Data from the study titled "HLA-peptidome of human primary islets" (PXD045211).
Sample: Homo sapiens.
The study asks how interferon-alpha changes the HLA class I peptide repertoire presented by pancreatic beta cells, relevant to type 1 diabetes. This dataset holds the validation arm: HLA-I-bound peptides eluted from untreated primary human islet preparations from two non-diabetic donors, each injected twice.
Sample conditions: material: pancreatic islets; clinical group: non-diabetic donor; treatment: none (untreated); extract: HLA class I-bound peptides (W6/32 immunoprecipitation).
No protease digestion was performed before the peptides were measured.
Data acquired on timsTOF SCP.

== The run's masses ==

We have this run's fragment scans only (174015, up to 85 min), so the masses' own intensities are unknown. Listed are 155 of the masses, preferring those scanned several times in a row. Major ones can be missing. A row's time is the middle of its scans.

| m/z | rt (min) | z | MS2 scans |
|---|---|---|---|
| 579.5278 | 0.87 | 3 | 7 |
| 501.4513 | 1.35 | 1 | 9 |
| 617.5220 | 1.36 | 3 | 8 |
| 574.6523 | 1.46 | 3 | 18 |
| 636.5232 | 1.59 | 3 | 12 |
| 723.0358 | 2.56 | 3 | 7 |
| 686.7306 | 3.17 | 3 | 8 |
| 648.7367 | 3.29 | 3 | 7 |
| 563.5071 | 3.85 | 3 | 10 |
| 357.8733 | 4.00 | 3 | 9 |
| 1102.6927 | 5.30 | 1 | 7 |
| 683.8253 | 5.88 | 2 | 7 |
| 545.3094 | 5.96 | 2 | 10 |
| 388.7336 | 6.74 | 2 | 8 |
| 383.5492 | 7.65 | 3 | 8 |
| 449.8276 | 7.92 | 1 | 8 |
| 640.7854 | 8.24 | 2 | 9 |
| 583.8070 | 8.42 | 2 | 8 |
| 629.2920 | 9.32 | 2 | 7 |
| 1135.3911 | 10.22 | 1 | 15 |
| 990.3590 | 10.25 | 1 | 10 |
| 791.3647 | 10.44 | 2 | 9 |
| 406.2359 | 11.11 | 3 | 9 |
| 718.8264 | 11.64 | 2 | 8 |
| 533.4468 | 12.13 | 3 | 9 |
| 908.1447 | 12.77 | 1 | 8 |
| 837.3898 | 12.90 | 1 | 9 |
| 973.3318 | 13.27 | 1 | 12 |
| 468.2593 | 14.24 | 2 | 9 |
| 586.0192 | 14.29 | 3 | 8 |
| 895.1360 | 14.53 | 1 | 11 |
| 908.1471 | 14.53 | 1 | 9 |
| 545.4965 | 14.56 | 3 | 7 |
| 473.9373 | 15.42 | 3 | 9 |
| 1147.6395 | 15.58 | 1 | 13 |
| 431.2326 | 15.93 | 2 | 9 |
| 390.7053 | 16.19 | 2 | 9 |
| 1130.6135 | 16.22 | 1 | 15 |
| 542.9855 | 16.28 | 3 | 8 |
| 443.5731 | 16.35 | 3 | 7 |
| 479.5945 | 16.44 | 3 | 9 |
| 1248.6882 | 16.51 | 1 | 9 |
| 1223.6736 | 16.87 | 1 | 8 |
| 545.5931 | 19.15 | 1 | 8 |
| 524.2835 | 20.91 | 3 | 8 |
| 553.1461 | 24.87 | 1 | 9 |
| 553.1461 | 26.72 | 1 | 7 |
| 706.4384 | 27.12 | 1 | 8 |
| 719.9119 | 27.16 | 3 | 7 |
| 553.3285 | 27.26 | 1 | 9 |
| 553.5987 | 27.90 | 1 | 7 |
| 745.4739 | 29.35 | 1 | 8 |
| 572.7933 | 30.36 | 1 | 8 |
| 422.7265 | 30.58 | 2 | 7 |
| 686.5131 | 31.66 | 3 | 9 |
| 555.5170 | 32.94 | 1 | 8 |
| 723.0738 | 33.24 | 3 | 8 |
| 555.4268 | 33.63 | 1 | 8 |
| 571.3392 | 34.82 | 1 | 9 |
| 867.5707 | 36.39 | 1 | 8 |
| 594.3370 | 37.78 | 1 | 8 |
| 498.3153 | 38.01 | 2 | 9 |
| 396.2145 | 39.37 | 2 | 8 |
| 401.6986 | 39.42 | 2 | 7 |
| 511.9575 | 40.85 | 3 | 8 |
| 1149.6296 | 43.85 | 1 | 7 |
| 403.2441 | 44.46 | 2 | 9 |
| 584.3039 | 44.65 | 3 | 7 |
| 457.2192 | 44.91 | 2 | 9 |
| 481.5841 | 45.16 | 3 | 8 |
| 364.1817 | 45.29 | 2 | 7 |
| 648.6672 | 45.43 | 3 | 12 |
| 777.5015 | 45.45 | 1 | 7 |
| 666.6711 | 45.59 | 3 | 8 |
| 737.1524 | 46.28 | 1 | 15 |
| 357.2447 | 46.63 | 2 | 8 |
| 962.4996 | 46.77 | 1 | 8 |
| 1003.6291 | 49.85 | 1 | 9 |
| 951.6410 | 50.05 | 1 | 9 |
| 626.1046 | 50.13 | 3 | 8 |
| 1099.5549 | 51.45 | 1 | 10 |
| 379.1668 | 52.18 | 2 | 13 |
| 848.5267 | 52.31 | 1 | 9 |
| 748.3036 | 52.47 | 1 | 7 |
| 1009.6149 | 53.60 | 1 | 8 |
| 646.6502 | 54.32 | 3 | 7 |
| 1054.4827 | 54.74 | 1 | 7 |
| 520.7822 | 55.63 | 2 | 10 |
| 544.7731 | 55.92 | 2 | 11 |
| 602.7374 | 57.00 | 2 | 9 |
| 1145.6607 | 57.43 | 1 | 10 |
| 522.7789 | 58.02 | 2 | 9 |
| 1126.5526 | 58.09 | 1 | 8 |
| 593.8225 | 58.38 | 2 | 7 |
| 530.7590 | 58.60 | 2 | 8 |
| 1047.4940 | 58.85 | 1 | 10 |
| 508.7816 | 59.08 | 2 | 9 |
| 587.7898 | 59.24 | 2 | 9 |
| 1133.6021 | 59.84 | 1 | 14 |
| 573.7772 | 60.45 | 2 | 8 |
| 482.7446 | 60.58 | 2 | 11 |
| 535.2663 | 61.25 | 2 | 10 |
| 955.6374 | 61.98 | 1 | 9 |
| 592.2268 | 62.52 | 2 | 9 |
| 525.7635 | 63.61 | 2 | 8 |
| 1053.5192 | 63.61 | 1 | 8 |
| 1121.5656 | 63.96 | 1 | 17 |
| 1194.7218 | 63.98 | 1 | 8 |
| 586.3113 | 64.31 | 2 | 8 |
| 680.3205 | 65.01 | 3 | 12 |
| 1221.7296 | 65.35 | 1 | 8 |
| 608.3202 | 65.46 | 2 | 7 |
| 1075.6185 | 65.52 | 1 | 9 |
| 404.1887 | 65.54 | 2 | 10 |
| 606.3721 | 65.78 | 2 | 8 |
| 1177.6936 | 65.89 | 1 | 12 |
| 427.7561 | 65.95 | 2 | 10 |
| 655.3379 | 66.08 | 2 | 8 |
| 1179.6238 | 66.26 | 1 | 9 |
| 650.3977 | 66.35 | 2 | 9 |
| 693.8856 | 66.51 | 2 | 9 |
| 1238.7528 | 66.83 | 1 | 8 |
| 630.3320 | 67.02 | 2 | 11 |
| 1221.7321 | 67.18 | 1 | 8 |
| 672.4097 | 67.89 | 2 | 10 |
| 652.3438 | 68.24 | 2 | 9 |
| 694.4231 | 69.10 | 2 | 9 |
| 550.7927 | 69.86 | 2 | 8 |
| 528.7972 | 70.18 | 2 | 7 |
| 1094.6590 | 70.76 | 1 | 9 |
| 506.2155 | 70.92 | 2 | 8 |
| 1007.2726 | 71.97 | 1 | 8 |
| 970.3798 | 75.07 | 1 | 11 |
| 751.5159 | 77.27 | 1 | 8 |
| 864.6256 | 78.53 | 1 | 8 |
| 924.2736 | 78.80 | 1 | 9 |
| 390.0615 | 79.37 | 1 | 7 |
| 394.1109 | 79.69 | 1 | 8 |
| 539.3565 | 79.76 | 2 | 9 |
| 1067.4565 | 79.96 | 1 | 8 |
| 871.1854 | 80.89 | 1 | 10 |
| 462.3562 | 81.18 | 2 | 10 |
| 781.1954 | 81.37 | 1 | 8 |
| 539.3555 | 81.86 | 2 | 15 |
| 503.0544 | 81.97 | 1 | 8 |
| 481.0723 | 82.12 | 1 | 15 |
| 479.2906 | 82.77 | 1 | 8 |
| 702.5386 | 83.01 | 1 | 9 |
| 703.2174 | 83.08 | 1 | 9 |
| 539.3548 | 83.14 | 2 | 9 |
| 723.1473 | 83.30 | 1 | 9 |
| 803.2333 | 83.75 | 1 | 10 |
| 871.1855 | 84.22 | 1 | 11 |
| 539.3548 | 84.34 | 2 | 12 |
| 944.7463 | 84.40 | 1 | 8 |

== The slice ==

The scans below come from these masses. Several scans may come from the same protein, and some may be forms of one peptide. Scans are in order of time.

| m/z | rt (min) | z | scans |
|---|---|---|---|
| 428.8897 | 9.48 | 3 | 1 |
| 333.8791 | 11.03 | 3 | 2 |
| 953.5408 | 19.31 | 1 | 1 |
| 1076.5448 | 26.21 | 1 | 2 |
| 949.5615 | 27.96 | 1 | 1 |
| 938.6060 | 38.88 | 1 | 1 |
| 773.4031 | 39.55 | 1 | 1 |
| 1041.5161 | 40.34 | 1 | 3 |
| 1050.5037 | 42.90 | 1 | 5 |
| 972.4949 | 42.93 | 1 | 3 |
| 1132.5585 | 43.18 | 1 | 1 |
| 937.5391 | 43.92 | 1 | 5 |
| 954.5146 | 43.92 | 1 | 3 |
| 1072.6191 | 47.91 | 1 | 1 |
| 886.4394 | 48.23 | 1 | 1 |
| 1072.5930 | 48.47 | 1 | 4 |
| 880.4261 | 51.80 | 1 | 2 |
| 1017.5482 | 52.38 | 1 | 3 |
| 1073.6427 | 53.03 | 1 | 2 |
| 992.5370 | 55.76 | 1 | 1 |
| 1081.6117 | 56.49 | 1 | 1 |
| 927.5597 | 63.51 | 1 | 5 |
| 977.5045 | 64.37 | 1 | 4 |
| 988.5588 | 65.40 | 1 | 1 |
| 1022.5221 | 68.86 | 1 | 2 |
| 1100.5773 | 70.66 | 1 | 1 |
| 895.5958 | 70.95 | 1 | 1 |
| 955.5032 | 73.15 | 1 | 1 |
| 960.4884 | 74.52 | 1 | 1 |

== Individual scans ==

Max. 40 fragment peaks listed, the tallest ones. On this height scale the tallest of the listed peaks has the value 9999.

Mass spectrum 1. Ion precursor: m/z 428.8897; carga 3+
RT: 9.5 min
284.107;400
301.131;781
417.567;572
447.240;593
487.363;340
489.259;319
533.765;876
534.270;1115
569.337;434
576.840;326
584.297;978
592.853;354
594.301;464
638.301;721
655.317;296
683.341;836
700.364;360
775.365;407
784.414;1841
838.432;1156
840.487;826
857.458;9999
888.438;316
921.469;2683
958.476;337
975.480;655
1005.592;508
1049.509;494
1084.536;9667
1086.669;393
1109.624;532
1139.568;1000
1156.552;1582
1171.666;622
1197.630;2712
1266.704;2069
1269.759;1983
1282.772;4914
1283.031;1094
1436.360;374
Peak annotations: 447.240 y3 +HYK; 584.297 y4 +H; 784.414 y6 +SL; 921.469 y7 +H; 1084.536 y8 +Y; 1197.630 y9 +L; 838.432 b7; 975.480 b8 +H; 533.765 y8-H2O^2; 534.270 y8-NH3^2; 683.341 b6-H2O; 301.131 int. YH
Best candidate: SLYHSLHHYK, secure, 99%
Source protein: Glutamine and serine-rich protein 1 (QSER1, Q2KHR3)

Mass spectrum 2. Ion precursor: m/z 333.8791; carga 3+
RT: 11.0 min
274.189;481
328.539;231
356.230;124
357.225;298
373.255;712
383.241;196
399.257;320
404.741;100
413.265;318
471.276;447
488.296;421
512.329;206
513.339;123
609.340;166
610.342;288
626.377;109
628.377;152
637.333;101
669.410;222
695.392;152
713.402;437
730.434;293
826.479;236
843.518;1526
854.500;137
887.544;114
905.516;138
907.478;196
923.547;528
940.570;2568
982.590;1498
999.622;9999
Peak annotations: 274.189 y2 +VR; 373.255 y3 +V; 730.434 y6 +SNR; 843.518 y7 +L; 357.225 b3 +RLS; 471.276 b4 +N; 413.265 b7^2 +RVV; 356.230 y3-NH3; 512.329 y4-NH3; 626.377 y5-NH3; 713.402 y6-NH3; 826.479 y7-NH3; 610.342 b5-NH3; 404.741 b7-NH3^2; 999.622 precursor; 513.339 y4-NH3+i
Best candidate: RLSNRVVR, secure, 99%
Source protein: Endoribonuclease LACTB2 (LACTB2, Q53H82)

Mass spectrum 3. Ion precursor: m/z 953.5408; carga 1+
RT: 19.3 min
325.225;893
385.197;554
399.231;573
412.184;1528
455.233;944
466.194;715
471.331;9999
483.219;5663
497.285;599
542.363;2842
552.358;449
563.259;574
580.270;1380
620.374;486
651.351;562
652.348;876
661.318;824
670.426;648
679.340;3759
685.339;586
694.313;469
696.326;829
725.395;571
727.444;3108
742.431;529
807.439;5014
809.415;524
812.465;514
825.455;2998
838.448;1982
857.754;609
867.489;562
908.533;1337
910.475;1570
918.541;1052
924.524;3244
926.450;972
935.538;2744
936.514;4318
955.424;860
Peak annotations: 471.331 y4; 542.363 y5 +A; 670.426 y6 +Q; 727.444 y7 +G; 412.184 b4; 483.219 b5 +A; 580.270 b6 +P; 679.340 b7 +V; 807.439 b8 +K; 466.194 b5-NH3; 661.318 b7-H2O; 651.351 a7; 935.538 precursor-H2O; 936.514 precursor-NH3; 325.225 int. PVK
Best candidate: PEGQAPVKK, probable, 95%
Source protein: Transgelin-2 (TAGLN2, P37802)

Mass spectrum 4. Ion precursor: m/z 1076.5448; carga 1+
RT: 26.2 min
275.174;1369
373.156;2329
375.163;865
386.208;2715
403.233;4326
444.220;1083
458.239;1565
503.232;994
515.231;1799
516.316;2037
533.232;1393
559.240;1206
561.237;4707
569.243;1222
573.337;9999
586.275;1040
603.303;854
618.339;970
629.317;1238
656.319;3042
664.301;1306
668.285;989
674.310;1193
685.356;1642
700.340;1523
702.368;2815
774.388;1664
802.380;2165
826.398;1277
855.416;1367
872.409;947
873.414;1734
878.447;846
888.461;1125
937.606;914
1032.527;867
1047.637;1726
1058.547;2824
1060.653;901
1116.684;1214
Peak annotations: 275.174 y3 +AGK; 403.233 y4 +Q; 516.316 y5 +I; 573.337 y6 +G; 702.368 y7 +E; 888.461 y8 +W; 375.163 b3 +STW; 561.237 b5 +EG; 674.310 b6 +I; 802.380 b7 +Q; 873.414 b8 +A; 685.356 y7-NH3; 656.319 b6-H2O; 855.416 b8-H2O; 533.232 a5; 774.388 a7; 1058.547 precursor-H2O; 373.156 int. WEG
Best candidate: STWEGIQAGK, secure, 99%
Source protein: Transaldolase (TALDO1, P37837)

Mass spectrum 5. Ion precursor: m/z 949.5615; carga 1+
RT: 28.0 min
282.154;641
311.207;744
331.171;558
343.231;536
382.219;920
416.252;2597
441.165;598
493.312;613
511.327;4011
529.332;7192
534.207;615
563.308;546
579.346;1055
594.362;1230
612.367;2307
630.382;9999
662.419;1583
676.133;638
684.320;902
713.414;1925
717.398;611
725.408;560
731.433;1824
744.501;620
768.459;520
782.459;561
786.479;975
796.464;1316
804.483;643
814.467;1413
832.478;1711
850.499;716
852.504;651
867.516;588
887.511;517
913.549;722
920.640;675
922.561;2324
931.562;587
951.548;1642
Peak annotations: 662.419 y6; 416.252 b4; 529.332 b5 +I; 630.382 b6 +T; 731.433 b7 +T; 832.478 b8 +T; 511.327 b5-H2O; 612.367 b6-H2O; 713.414 b7-H2O; 814.467 b8-H2O; 804.483 a8; 931.562 precursor-H2O; 343.231 int. KIT
Best candidate: SLSKITTTV, secure, 99%
Source protein: ADP-ribosylation factor-related protein 1 (ARFRP1, Q13795)

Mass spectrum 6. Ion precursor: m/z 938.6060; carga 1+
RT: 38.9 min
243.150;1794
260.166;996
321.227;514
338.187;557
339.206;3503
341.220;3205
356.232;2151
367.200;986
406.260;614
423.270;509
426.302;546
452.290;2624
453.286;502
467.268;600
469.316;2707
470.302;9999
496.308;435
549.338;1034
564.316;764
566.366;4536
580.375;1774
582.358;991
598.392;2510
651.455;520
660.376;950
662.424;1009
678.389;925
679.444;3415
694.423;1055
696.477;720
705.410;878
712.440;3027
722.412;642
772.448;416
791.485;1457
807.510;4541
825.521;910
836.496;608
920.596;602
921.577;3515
Peak annotations: 260.166 y2 +QL; 470.302 y4 +PL; 598.392 y5 +K; 712.440 y6 +N; 825.521 y7 +L; 341.220 b3 +ILN; 469.316 b4 +K; 566.366 b5 +P; 679.444 b6 +L; 807.510 b7 +Q; 452.290 b4-NH3; 549.338 b5-NH3; 662.424 b6-NH3; 651.455 a6; 920.596 precursor-H2O; 921.577 precursor-NH3; 243.150 int. NK; 339.206 int. PLQ; 356.232 int. LNK; 453.286 int. LNKP
Best candidate: ILNKPLQL, secure, 99%
Source protein: Serine/threonine-protein kinase Sgk1 (SGK1, O00141)

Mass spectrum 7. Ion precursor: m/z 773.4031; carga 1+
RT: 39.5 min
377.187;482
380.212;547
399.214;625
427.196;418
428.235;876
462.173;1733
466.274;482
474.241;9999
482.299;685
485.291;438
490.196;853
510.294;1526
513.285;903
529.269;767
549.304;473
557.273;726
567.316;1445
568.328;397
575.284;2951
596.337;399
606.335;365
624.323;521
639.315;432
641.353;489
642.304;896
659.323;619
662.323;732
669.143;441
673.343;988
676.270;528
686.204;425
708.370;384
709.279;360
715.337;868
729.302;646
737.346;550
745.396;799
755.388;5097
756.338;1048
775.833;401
Peak annotations: 377.187 y4; 474.241 y5 +P; 575.284 y6 +T; 510.294 b5; 567.316 b6 +G; 557.273 y6-H2O; 549.304 b6-H2O; 482.299 a5; 466.274 int. PTPLG; 568.328 b6+i
Best candidate: TPTPLGGM, probable, 90%
Source protein: Splicing factor 3B subunit 1 (SF3B1, O75533)

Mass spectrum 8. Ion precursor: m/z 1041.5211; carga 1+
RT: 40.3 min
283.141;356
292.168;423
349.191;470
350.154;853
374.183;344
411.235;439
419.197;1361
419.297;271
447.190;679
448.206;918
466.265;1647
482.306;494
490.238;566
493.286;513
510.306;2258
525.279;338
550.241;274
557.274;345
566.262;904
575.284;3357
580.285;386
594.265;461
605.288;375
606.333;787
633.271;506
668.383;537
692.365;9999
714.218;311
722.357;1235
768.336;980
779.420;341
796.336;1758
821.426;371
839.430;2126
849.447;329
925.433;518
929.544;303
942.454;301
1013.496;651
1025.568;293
Peak annotations: 466.265 y4; 692.365 y6 +PE; 839.430 y7 +F; 350.154 b3 +AMF; 633.271 b6 +PEG; 796.336 b7 +Y; 821.426 y7-H2O; 768.336 a7; 292.168 int. YK; 349.191 int. GYK; 447.190 int. PEGY; 575.284 int. PEGYK
Best candidate: AMFPEGYKV, secure, 99%
Source protein: Splicing factor 3B subunit 1 (SF3B1, O75533)

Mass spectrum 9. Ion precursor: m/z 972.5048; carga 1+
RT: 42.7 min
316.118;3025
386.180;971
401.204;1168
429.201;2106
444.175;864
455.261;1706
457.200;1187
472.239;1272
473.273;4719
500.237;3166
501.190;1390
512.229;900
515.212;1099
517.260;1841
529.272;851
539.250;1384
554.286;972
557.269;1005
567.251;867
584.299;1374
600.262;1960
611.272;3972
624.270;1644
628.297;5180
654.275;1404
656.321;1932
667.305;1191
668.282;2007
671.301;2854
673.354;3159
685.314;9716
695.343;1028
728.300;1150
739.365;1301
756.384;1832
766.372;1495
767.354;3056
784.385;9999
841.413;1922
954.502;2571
Peak annotations: 473.273 y5; 673.354 y7 +EA; 429.201 b4; 500.237 b5 +A; 628.297 b6 +Q; 685.314 b7 +G; 784.385 b8 +V; 841.413 b9 +G; 656.321 y7-NH3; 611.272 b6-NH3; 667.305 b7-H2O; 766.372 b8-H2O; 767.354 b8-NH3; 401.204 a4; 472.239 a5; 756.384 a8; 954.502 precursor-H2O; 316.118 int. DEA; 444.175 int. DEAQ
Best candidate: ALDEAQGVGL, secure, 99%
Source protein: Splicing factor 3B subunit 1 (SF3B1, O75533)

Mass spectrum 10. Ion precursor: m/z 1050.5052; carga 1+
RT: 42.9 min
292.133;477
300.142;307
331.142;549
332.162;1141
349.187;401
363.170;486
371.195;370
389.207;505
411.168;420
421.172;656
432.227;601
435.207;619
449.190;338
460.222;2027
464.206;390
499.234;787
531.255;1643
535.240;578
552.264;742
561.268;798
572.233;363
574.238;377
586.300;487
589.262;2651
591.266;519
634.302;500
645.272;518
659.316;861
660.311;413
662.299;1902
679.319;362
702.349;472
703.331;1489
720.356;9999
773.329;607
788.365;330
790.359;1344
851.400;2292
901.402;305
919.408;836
Peak annotations: 389.207 y3 +QEL; 552.264 y4 +Y; 720.356 y6 +PA; 851.400 y7 +M; 331.142 b3 +AQM; 499.234 b5 +PA; 662.299 b6 +Y; 790.359 b7 +Q; 919.408 b8 +E; 371.195 y3-H2O; 535.240 y4-NH3; 702.349 y6-H2O; 703.331 y6-NH3; 411.168 b4-NH3; 645.272 b6-NH3; 773.329 b7-NH3; 901.402 b8-H2O; 634.302 a6; 292.133 int. YQ; 300.142 int. MPA; 332.162 int. PAY; 363.170 int. AYQ; 421.172 int. YQE; 460.222 int. PAYQ; 589.262 int. PAYQE
Best candidate: AQMPAYQEL, secure, 99%
Source protein: Transaldolase (TALDO1, P37837)

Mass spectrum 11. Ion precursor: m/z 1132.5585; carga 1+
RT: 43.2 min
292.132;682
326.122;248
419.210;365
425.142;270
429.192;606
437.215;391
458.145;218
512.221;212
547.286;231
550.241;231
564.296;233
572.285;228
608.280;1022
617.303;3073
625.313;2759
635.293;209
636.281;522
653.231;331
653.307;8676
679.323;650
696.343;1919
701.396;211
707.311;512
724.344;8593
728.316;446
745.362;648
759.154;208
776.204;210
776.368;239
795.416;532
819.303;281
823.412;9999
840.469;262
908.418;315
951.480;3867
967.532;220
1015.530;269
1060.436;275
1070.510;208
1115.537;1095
Peak annotations: 617.303 y5; 745.362 y6 +Q; 908.418 y7 +Y; 653.307 b5; 724.344 b6 +A; 823.412 b7 +V; 951.480 b8 +Q; 292.132 y2-H2O; 635.293 b5-H2O; 636.281 b5-NH3; 707.311 b6-NH3; 625.313 a5; 696.343 a6; 795.416 a7; 1115.537 precursor-NH3; 429.192 int. YQH
Best candidate: (pyro)-QLYQHAVQY, secure, 99%
Source protein: Vacuolar protein sorting-associated protein 4B (VPS4B, O75351)

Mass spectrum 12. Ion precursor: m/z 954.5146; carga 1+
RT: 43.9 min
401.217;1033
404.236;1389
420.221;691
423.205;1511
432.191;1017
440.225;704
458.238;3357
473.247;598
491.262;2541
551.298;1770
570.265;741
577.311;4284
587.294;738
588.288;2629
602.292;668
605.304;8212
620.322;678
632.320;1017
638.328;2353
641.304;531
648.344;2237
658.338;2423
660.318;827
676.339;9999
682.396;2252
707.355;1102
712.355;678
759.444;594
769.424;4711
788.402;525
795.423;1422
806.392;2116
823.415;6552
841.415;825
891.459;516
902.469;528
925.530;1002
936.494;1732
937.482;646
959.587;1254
Peak annotations: 682.396 y6; 769.424 y7 +S; 401.217 b4; 458.238 b5 +G; 605.304 b6 +F; 676.339 b7 +A; 823.415 b8 +F; 440.225 b5-H2O; 587.294 b6-H2O; 588.288 b6-NH3; 658.338 b7-H2O; 806.392 b8-NH3; 577.311 a6; 648.344 a7; 795.423 a8; 936.494 precursor-H2O; 937.482 precursor-NH3; 404.236 int. KGFA; 420.221 int. SKGF; 423.205 int. GFAF
Best candidate: GQSKGFAFI, secure, 99%
Source protein: Eukaryotic translation initiation factor 3 subunit G (EIF3G, O75821)

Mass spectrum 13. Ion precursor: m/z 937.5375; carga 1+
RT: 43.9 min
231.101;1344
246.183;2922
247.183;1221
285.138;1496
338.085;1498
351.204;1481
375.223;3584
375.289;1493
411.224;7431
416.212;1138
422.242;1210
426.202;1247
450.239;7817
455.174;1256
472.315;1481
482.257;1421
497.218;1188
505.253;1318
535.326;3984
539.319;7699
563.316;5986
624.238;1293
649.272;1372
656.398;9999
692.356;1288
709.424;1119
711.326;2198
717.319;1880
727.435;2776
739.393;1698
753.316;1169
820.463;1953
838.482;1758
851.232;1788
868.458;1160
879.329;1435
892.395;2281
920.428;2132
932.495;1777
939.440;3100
Peak annotations: 246.183 y2 +KV; 375.223 y3 +E; 656.398 y6 +PAI; 727.435 y7 +A; 450.239 b5; 563.316 b6 +I; 692.356 b7 +E; 820.463 b8 +K; 709.424 y7-H2O; 422.242 a5; 535.326 a6; 411.224 int. PAIE; 539.319 int. PAIEK; 247.183 y2+i
Best candidate: (pyro)-QVAPAIEKV, secure, 99%
Source protein: Microtubule cross-linking factor 1 (MTCL1, Q9Y4B5)

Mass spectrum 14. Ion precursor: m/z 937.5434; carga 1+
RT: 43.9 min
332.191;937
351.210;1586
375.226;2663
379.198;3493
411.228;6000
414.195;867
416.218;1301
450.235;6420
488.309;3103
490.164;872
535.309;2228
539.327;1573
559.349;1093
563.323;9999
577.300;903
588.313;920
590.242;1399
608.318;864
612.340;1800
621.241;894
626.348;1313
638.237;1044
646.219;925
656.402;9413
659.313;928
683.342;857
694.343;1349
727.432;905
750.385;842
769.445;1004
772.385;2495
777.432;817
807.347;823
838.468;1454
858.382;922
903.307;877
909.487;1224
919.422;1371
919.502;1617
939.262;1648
The same precursor as scan 13 and at about the same time. Shared peaks include scan 13's b5, b6, y3, y6 and y7.
Peak annotations: 375.226 y3 +EKV; 488.309 y4 +I; 559.349 y5 +A; 656.402 y6 +P; 727.432 y7 +A; 379.198 b4; 450.235 b5 +A; 563.323 b6 +I; 351.210 a4; 411.228 int. PAIE; 539.327 int. PAIEK
Best candidate: (pyro)-QVAPAIEKV, secure, 99%
Source protein: Microtubule cross-linking factor 1 (MTCL1, Q9Y4B5)

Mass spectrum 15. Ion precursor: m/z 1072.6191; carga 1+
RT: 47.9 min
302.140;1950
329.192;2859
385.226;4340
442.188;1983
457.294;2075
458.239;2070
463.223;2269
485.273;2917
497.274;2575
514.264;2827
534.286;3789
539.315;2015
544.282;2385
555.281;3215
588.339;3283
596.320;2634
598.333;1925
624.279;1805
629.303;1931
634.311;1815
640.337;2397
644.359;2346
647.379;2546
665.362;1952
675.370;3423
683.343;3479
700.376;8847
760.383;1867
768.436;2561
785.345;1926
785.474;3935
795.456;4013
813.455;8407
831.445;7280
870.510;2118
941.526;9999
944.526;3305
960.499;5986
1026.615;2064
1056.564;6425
Peak annotations: 588.339 y5; 831.445 y7 +WG; 944.526 y8 +L; 700.376 b6; 813.455 b7 +I; 941.526 b8 +Q; 596.320 b5-NH3; 683.343 b6-NH3; 795.456 b7-H2O; 785.474 a7
Best candidate: KLWGQSIQL, probable, 85% / QSLRSQLQL, outside chance, 15%
The fragments do not clearly separate these candidates.
Source protein: Transcriptional protein SWT1 (SWT1, Q5T5J6)

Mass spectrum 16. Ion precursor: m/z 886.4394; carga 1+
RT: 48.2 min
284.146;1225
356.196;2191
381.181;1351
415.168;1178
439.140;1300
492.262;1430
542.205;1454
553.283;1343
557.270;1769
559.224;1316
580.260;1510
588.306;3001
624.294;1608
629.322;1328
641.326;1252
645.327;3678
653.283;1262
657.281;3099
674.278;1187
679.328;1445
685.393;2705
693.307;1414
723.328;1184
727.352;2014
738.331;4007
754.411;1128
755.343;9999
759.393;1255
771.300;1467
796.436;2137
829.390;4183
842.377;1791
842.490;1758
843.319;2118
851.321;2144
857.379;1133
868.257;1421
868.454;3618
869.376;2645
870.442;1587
Peak annotations: 588.306 y5; 645.327 y6 +G; 829.390 y8 +PS; 755.343 b8; 727.352 a8; 868.454 precursor-H2O; 869.376 precursor-NH3; 415.168 int. GPME
Best candidate: GPSGPMEVL, probable, 90%
Source protein: Protein FAM83H (FAM83H, Q6ZRV2)

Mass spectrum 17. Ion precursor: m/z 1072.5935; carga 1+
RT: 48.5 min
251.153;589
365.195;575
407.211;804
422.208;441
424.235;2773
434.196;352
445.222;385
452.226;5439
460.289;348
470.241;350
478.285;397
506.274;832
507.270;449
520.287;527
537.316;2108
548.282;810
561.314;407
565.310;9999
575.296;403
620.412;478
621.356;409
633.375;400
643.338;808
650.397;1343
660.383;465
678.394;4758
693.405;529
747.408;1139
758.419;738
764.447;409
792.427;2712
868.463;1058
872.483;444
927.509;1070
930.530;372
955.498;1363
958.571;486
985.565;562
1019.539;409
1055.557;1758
Peak annotations: 621.356 y5; 758.419 y6 +H; 452.226 b4; 565.310 b5 +L; 678.394 b6 +L; 792.427 b7 +N; 955.498 b8 +Y; 548.282 b5-NH3; 660.383 b6-H2O; 424.235 a4; 537.316 a5; 650.397 a6; 764.447 a7; 927.509 a8; 1055.557 precursor-NH3; 251.153 int. HL; 365.195 int. LNH; 478.285 int. LNHL
Best candidate: SLNHLLNYV, secure, 99%
Source protein: Splicing factor 3B subunit 1 (SF3B1, O75533)

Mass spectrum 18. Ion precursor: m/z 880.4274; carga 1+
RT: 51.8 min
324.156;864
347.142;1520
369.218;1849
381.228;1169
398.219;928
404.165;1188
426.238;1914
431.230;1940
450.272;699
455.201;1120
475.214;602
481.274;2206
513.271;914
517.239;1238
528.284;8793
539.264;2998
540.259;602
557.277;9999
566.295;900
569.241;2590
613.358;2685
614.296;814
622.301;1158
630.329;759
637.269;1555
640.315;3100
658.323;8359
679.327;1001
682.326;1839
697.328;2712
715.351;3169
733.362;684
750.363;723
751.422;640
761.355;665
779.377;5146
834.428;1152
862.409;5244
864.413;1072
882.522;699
Peak annotations: 324.156 y3 +TGF; 455.201 y4 +M; 569.241 y6 +GG; 682.326 y7 +L; 779.377 y8 +P; 369.218 b4; 426.238 b5 +G; 557.277 b6 +M; 658.323 b7 +T; 715.351 b8 +G; 761.355 y8-H2O; 539.264 b6-H2O; 640.315 b7-H2O; 697.328 b8-H2O; 630.329 a7; 862.409 precursor-H2O; 347.142 int. GGMT; 540.259 b6-H2O+i
Best candidate: TPLGGMTGF, secure, 99%
Source protein: Splicing factor 3B subunit 1 (SF3B1, O75533)

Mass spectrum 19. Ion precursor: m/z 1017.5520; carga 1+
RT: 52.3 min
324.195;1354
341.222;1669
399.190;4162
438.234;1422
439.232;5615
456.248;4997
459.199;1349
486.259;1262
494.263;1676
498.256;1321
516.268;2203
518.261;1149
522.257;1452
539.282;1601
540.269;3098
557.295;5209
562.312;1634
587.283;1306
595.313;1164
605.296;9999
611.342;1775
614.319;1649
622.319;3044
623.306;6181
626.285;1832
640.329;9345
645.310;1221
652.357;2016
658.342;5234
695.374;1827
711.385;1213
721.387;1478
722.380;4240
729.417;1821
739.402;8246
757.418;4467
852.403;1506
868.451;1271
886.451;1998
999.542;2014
Peak annotations: 562.312 y5; 341.222 b3 +QLV; 456.248 b4 +D; 557.295 b5 +T; 658.342 b6 +T; 757.418 b7 +V; 886.451 b8 +E; 438.234 b4-H2O; 439.232 b4-NH3; 539.282 b5-H2O; 540.269 b5-NH3; 640.329 b6-H2O; 739.402 b7-H2O; 868.451 b8-H2O; 729.417 a7; 999.542 precursor-H2O
Best candidate: QLVDTTVEL, secure, 99%
Source protein: Splicing factor 3B subunit 1 (SF3B1, O75533)

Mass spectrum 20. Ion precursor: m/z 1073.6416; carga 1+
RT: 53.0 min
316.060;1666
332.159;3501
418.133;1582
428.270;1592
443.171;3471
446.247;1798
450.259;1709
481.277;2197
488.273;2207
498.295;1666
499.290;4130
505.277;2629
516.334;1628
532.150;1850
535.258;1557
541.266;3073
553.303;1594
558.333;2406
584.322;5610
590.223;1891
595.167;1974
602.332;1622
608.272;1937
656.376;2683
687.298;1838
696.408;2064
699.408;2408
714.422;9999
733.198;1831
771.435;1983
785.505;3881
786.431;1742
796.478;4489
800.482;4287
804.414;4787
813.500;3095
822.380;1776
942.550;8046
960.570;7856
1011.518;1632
Peak annotations: 516.334 y4; 960.570 y8; 558.333 b5; 714.422 b6 +R; 813.500 b7 +V; 942.550 b8 +E; 498.295 y4-H2O; 499.290 y4-NH3; 696.408 b6-H2O; 796.478 b7-NH3; 785.505 a7; 332.159 int. PYA
Best candidate: IPYALRVEL, secure, 98%
Source protein: Fibrinogen gamma chain (FGG, P02679)

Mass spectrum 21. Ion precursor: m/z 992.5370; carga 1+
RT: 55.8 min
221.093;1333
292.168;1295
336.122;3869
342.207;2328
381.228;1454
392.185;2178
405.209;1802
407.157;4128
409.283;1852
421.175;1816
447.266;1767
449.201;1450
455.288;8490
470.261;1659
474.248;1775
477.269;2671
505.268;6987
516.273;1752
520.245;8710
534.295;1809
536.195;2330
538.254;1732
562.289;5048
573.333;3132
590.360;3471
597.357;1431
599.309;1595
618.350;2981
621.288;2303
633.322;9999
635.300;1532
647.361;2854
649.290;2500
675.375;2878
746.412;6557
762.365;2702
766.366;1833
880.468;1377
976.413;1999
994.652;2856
Peak annotations: 538.254 y5; 766.366 y7 +DI; 342.207 b3 +ILD; 455.288 b4 +I; 746.412 b7 +AGY; 392.185 y3-H2O; 449.201 y4-H2O; 520.245 y5-H2O; 633.322 y6-H2O; 336.122 int. GYD; 405.209 int. IAGY; 407.157 int. AGYD
Best candidate: ILDIAGYDL, favoured, 70% / ILLDYGAEV, outside chance, 15%
The fragments do not clearly separate these candidates.

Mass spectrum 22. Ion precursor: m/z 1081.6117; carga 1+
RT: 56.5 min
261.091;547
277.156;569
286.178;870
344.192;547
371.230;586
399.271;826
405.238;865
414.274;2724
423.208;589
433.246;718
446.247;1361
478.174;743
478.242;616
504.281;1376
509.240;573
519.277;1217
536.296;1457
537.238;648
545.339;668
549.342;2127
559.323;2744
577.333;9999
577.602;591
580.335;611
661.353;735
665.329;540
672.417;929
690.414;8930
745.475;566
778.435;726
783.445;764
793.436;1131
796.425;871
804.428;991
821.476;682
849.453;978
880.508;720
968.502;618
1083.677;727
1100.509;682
Peak annotations: 796.425 y6; 286.178 b3 +TLA; 414.274 b4 +K; 577.333 b5 +Y; 690.414 b6 +L; 821.476 b7 +M; 778.435 y6-H2O; 849.453 y7-H2O; 559.323 b5-H2O; 672.417 b6-H2O; 804.428 b7-NH3; 549.342 a5; 261.091 int. ME; 277.156 int. YL; 536.296 int. KYLM; 537.238 int. YLME
Best candidate: TLAKYLMEL, probable, 95%
Source protein: G2/mitotic-specific cyclin-B1 (CCNB1, P14635) (or a close relative)

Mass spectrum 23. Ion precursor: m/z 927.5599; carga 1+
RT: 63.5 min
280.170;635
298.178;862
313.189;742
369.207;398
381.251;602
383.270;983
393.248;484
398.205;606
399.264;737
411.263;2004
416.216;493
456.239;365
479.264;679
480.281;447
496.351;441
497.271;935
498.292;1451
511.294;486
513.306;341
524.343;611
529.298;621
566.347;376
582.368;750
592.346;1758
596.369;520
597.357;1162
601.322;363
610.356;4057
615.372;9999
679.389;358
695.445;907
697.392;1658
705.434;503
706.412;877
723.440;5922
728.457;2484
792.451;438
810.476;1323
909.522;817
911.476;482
Peak annotations: 615.372 y6; 728.457 y7 +L; 313.189 b3 +AQL; 497.271 b5 +PS; 610.356 b6 +L; 723.440 b7 +L; 810.476 b8 +S; 597.357 y6-H2O; 479.264 b5-H2O; 592.346 b6-H2O; 705.434 b7-H2O; 706.412 b7-NH3; 582.368 a6; 695.445 a7; 280.170 int. LPS-H2O; 298.178 int. LPS; 411.263 int. LPSL; 498.292 int. PSLLS
Best candidate: AQLPSLLSV, secure, 99%
Source protein: Glutamine and serine-rich protein 1 (QSER1, Q2KHR3)

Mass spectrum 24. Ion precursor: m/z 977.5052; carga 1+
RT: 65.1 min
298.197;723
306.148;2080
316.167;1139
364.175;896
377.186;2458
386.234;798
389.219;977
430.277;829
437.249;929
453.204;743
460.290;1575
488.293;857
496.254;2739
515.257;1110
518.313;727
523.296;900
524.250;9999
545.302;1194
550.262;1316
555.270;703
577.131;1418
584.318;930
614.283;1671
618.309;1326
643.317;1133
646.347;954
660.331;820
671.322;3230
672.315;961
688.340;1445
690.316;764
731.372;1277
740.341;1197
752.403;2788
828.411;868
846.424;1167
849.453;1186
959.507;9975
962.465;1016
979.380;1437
Peak annotations: 437.249 y4; 584.318 y5 +F; 752.403 y7 +PA; 849.453 y8 +P; 688.340 b6; 846.424 b8 +SA; 377.186 b4-NH3; 524.250 b5-NH3; 671.322 b6-NH3; 828.411 b8-H2O; 959.507 precursor-H2O; 306.148 int. FSA; 316.167 int. PAF; 672.315 b6-NH3+i
Best candidate: QPPAFFSAL, secure, 99%
Source protein: E3 ubiquitin-protein ligase RNF103 (RNF103, O00237)

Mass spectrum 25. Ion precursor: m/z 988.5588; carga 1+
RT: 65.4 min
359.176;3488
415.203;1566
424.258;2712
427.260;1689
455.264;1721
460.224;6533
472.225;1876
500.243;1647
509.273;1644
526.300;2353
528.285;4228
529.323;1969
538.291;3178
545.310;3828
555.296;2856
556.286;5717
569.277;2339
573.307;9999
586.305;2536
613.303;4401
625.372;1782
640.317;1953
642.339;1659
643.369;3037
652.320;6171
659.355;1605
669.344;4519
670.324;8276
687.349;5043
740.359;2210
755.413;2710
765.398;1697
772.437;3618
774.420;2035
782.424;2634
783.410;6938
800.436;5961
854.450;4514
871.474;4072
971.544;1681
Peak annotations: 774.420 y8; 460.224 b4; 573.307 b5 +L; 687.349 b7 +GG; 800.436 b8 +L; 871.474 b9 +A; 555.296 b5-H2O; 556.286 b5-NH3; 613.303 b6-NH3; 669.344 b7-H2O; 670.324 b7-NH3; 782.424 b8-H2O; 783.410 b8-NH3; 854.450 b9-NH3; 545.310 a5; 659.355 a7; 772.437 a8; 359.176 int. LMN
Best candidate: TLMNLGGLAV, secure, 99%
Source protein: Transgelin-2 (TAGLN2, P37802)

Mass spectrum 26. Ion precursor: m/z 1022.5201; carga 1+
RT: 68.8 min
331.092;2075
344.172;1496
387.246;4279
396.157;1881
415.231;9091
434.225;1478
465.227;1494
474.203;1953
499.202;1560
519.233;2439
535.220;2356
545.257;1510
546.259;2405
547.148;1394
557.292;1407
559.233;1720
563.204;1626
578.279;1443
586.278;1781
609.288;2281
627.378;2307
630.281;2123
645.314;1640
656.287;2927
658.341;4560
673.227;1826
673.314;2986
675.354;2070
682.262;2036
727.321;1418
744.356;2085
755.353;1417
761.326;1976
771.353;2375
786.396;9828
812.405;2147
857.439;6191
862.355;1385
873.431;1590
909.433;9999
Peak annotations: 755.353 y6; 812.405 y7 +G; 909.433 y8 +P; 415.231 b4; 658.341 b6 +WG; 786.396 b7 +Q; 857.439 b8 +A; 387.246 a4; 519.233 int. FWGQ; 545.257 int. PGFWG; 673.314 int. PGFWGQ
Best candidate: IPGFWGQAF, secure, 99%
Source protein: Testis-specific Y-encoded-like protein 5 (TSPYL5, Q86VY4)

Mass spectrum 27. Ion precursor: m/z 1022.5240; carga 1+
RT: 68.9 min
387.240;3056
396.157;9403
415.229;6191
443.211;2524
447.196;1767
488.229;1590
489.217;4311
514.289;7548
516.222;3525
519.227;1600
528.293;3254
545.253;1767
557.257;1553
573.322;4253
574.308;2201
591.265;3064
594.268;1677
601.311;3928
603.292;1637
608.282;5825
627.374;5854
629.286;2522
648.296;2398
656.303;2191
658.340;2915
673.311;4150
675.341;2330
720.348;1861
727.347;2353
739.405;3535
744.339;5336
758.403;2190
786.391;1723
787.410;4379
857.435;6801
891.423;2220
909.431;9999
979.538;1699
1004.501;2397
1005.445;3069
Same precursor as scan 26 and at about the same time. Recurring here: scan 26's b4, b6, b7, b8 and y8.
Peak annotations: 608.282 y5; 909.431 y8 +PGF; 415.229 b4; 601.311 b5 +W; 658.340 b6 +G; 786.391 b7 +Q; 857.435 b8 +A; 591.265 y5-NH3; 387.240 a4; 573.322 a5; 758.403 a7; 1004.501 precursor-H2O; 1005.445 precursor-NH3; 488.229 int. PGFW; 519.227 int. FWGQ; 545.253 int. PGFWG; 673.311 int. PGFWGQ
Best candidate: IPGFWGQAF, secure, 99%
Source protein: Testis-specific Y-encoded-like protein 5 (TSPYL5, Q86VY4)

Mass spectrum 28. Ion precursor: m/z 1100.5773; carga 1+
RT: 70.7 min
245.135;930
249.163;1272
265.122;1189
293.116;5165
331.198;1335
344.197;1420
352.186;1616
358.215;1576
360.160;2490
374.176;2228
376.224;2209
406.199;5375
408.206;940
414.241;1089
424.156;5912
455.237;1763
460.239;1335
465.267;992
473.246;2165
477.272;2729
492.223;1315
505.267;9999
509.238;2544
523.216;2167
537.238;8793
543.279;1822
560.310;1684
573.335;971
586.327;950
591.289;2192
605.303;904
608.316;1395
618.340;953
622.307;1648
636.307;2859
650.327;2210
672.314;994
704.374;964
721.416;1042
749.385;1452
Peak annotations: 352.186 y3 +YGL; 465.267 y4 +L; 376.224 b3 +VLY; 505.267 b4 +E; 636.307 b5 +M; 749.385 b6 +L; 477.272 a4; 608.316 a5; 374.176 int. EML; 406.199 int. LYE; 424.156 int. YEM; 537.238 int. LYEM
Best candidate: VLYEMLYGL, secure, 99%
Source protein: Serine/threonine-protein kinase Sgk1 (SGK1, O00141) (or a close relative)

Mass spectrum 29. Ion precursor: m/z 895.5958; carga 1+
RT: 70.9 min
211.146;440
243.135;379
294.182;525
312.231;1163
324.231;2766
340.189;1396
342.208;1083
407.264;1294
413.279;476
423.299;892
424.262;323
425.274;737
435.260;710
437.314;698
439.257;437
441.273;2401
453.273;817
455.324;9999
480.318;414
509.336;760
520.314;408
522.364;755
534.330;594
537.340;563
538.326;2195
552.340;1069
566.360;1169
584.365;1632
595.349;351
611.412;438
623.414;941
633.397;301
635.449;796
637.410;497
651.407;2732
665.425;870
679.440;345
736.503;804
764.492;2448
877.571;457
Peak annotations: 455.324 y4; 584.365 y5 +E; 312.231 b3 +VVI; 441.273 b4 +E; 538.326 b5 +P; 651.407 b6 +L; 764.492 b7 +L; 437.314 y4-H2O; 566.360 y5-H2O; 679.440 y6-H2O; 520.314 b5-H2O; 633.397 b6-H2O; 413.279 a4; 623.414 a6; 736.503 a7; 877.571 precursor-H2O; 211.146 int. PL; 243.135 int. IE; 324.231 int. PLL; 340.189 int. IEP; 342.208 int. VIE; 439.257 int. VIEP; 453.273 int. IEPL
Best candidate: VVIEPLLI, secure, 99%
Source protein: Splicing factor 3B subunit 1 (SF3B1, O75533)

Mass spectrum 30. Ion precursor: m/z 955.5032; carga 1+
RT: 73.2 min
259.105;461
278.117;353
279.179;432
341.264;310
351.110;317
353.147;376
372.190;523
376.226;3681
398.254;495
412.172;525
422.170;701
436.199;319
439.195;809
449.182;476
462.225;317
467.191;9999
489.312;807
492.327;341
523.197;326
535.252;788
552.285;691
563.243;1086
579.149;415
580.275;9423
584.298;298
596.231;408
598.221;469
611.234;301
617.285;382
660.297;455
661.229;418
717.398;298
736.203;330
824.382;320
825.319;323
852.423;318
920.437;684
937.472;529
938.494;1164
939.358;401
Peak annotations: 376.226 y3 +PFL; 489.312 y4 +L; 353.147 b4; 467.191 b5 +N; 580.275 b6 +L; 449.182 b5-H2O; 563.243 b6-NH3; 660.297 b7-NH3; 439.195 a5; 552.285 a6; 937.472 precursor-H2O; 259.105 int. SGN; 372.190 int. SGNL
Best candidate: (pyro)-QPSGNLPFL, secure, 99%
Source protein: Splicing factor 3B subunit 1 (SF3B1, O75533)

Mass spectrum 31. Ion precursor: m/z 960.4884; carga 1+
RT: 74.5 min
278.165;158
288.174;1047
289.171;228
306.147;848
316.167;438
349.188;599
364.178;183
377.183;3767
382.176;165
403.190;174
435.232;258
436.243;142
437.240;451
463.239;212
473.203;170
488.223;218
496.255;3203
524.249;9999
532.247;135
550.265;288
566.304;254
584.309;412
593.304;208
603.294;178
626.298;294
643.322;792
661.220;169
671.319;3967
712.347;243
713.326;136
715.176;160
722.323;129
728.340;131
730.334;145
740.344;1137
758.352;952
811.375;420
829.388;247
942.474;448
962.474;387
Compared with scan 24, this peptide measures about 17.02 Da lighter. The peaks in common include scan 24's y4 and y5. Shifted by that mass: scan 24's b6 to 671.319, b8 to 829.388.
Peak annotations: 437.240 y4; 584.309 y5 +F; 306.147 b3 +(pyro)-QPP; 377.183 b4 +A; 524.249 b5 +F; 671.319 b6 +F; 758.352 b7 +S; 829.388 b8 +A; 566.304 y5-H2O; 740.344 b7-H2O; 811.375 b8-H2O; 349.188 a4; 496.255 a5; 643.322 a6; 942.474 precursor-H2O; 316.167 int. PAF; 382.176 int. FFS; 463.239 int. PAFF; 550.265 int. PAFFS
Best candidate: (pyro)-QPPAFFSAL, secure, 99%
Source protein: E3 ubiquitin-protein ligase RNF103 (RNF103, O00237)

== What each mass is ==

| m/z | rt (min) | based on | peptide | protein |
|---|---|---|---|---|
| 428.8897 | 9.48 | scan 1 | SLYHSLHHYK | QSER1 |
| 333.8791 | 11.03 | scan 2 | RLSNRVVR | LACTB2 |
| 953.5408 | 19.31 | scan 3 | PEGQAPVKK | TAGLN2 |
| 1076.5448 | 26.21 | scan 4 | STWEGIQAGK | TALDO1 |
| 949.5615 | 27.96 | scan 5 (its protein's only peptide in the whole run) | SLSKITTTV | ARFRP1 (rests on one peptide) |
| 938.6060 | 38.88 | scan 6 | ILNKPLQL | SGK1 |
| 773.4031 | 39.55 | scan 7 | TPTPLGGM | SF3B1 |
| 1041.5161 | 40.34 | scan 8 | AMFPEGYKV | SF3B1 |
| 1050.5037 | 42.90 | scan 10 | AQMPAYQEL | TALDO1 |
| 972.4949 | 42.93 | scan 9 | ALDEAQGVGL | SF3B1 |
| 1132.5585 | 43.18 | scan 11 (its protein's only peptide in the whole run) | (pyro)-QLYQHAVQY | VPS4B (rests on one peptide) |
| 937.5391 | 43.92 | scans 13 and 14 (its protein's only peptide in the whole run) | (pyro)-QVAPAIEKV | MTCL1 (rests on one peptide) |
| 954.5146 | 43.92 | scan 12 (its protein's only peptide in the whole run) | GQSKGFAFI | EIF3G (rests on one peptide) |
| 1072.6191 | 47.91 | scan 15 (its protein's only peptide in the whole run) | KLWGQSIQL | SWT1 (rests on one peptide) |
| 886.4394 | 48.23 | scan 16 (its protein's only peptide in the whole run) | GPSGPMEVL | FAM83H (rests on one peptide) |
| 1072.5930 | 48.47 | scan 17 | SLNHLLNYV | SF3B1 |
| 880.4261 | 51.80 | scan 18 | TPLGGMTGF | SF3B1 |
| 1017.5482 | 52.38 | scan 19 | QLVDTTVEL | SF3B1 |
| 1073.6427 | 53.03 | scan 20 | IPYALRVEL | FGG |
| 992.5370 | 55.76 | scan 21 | ILDIAGYDL (uncertain) | - |
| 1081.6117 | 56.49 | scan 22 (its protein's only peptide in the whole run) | TLAKYLMEL | CCNB1 (or a close relative) (rests on one peptide) |
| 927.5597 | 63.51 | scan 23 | AQLPSLLSV | QSER1 |
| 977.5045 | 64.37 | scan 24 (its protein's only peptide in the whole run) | QPPAFFSAL | RNF103 (rests on one peptide) |
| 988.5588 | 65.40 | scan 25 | TLMNLGGLAV | TAGLN2 |
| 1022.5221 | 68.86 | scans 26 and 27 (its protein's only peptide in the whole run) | IPGFWGQAF | TSPYL5 (rests on one peptide) |
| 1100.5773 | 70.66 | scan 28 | VLYEMLYGL | SGK1 (or a close relative) |
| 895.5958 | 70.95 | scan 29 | VVIEPLLI | SF3B1 |
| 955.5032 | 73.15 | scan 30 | (pyro)-QPSGNLPFL | SF3B1 |
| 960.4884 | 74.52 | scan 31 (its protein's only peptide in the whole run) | (pyro)-QPPAFFSAL | RNF103 (rests on one peptide) |

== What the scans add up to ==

- Scans 1 and 23: 2 peptides of Glutamine and serine-rich protein 1 (QSER1, Q2KHR3). These scans cover residues 330-338 and 1670-1679 of its 1735 residues.
- Scans 3 and 25: 2 peptides of Transgelin-2 (TAGLN2, P37802). These scans cover residues 71-79 and 128-137 of its 199 residues.
- Scans 4 and 10: 2 peptides of Transaldolase (TALDO1, P37837). These scans cover residues 53-61 and 145-154 of its 337 residues.
- Scans 6 and 28: 2 peptides of Serine/threonine-protein kinase Sgk1 (SGK1, O00141). These scans cover residues 286-294 and 309-316 of its 431 residues. 1 of the peptides could also come from a close relative.
- Scans 7, 8, 9, 17, 18, 19, 29 and 30: 8 peptides of Splicing factor 3B subunit 1 (SF3B1, O75533). These scans cover residues 24-33, 406-414, 434-444, 459-467, 576-583, 832-840 and 1207-1215 of its 1304 residues.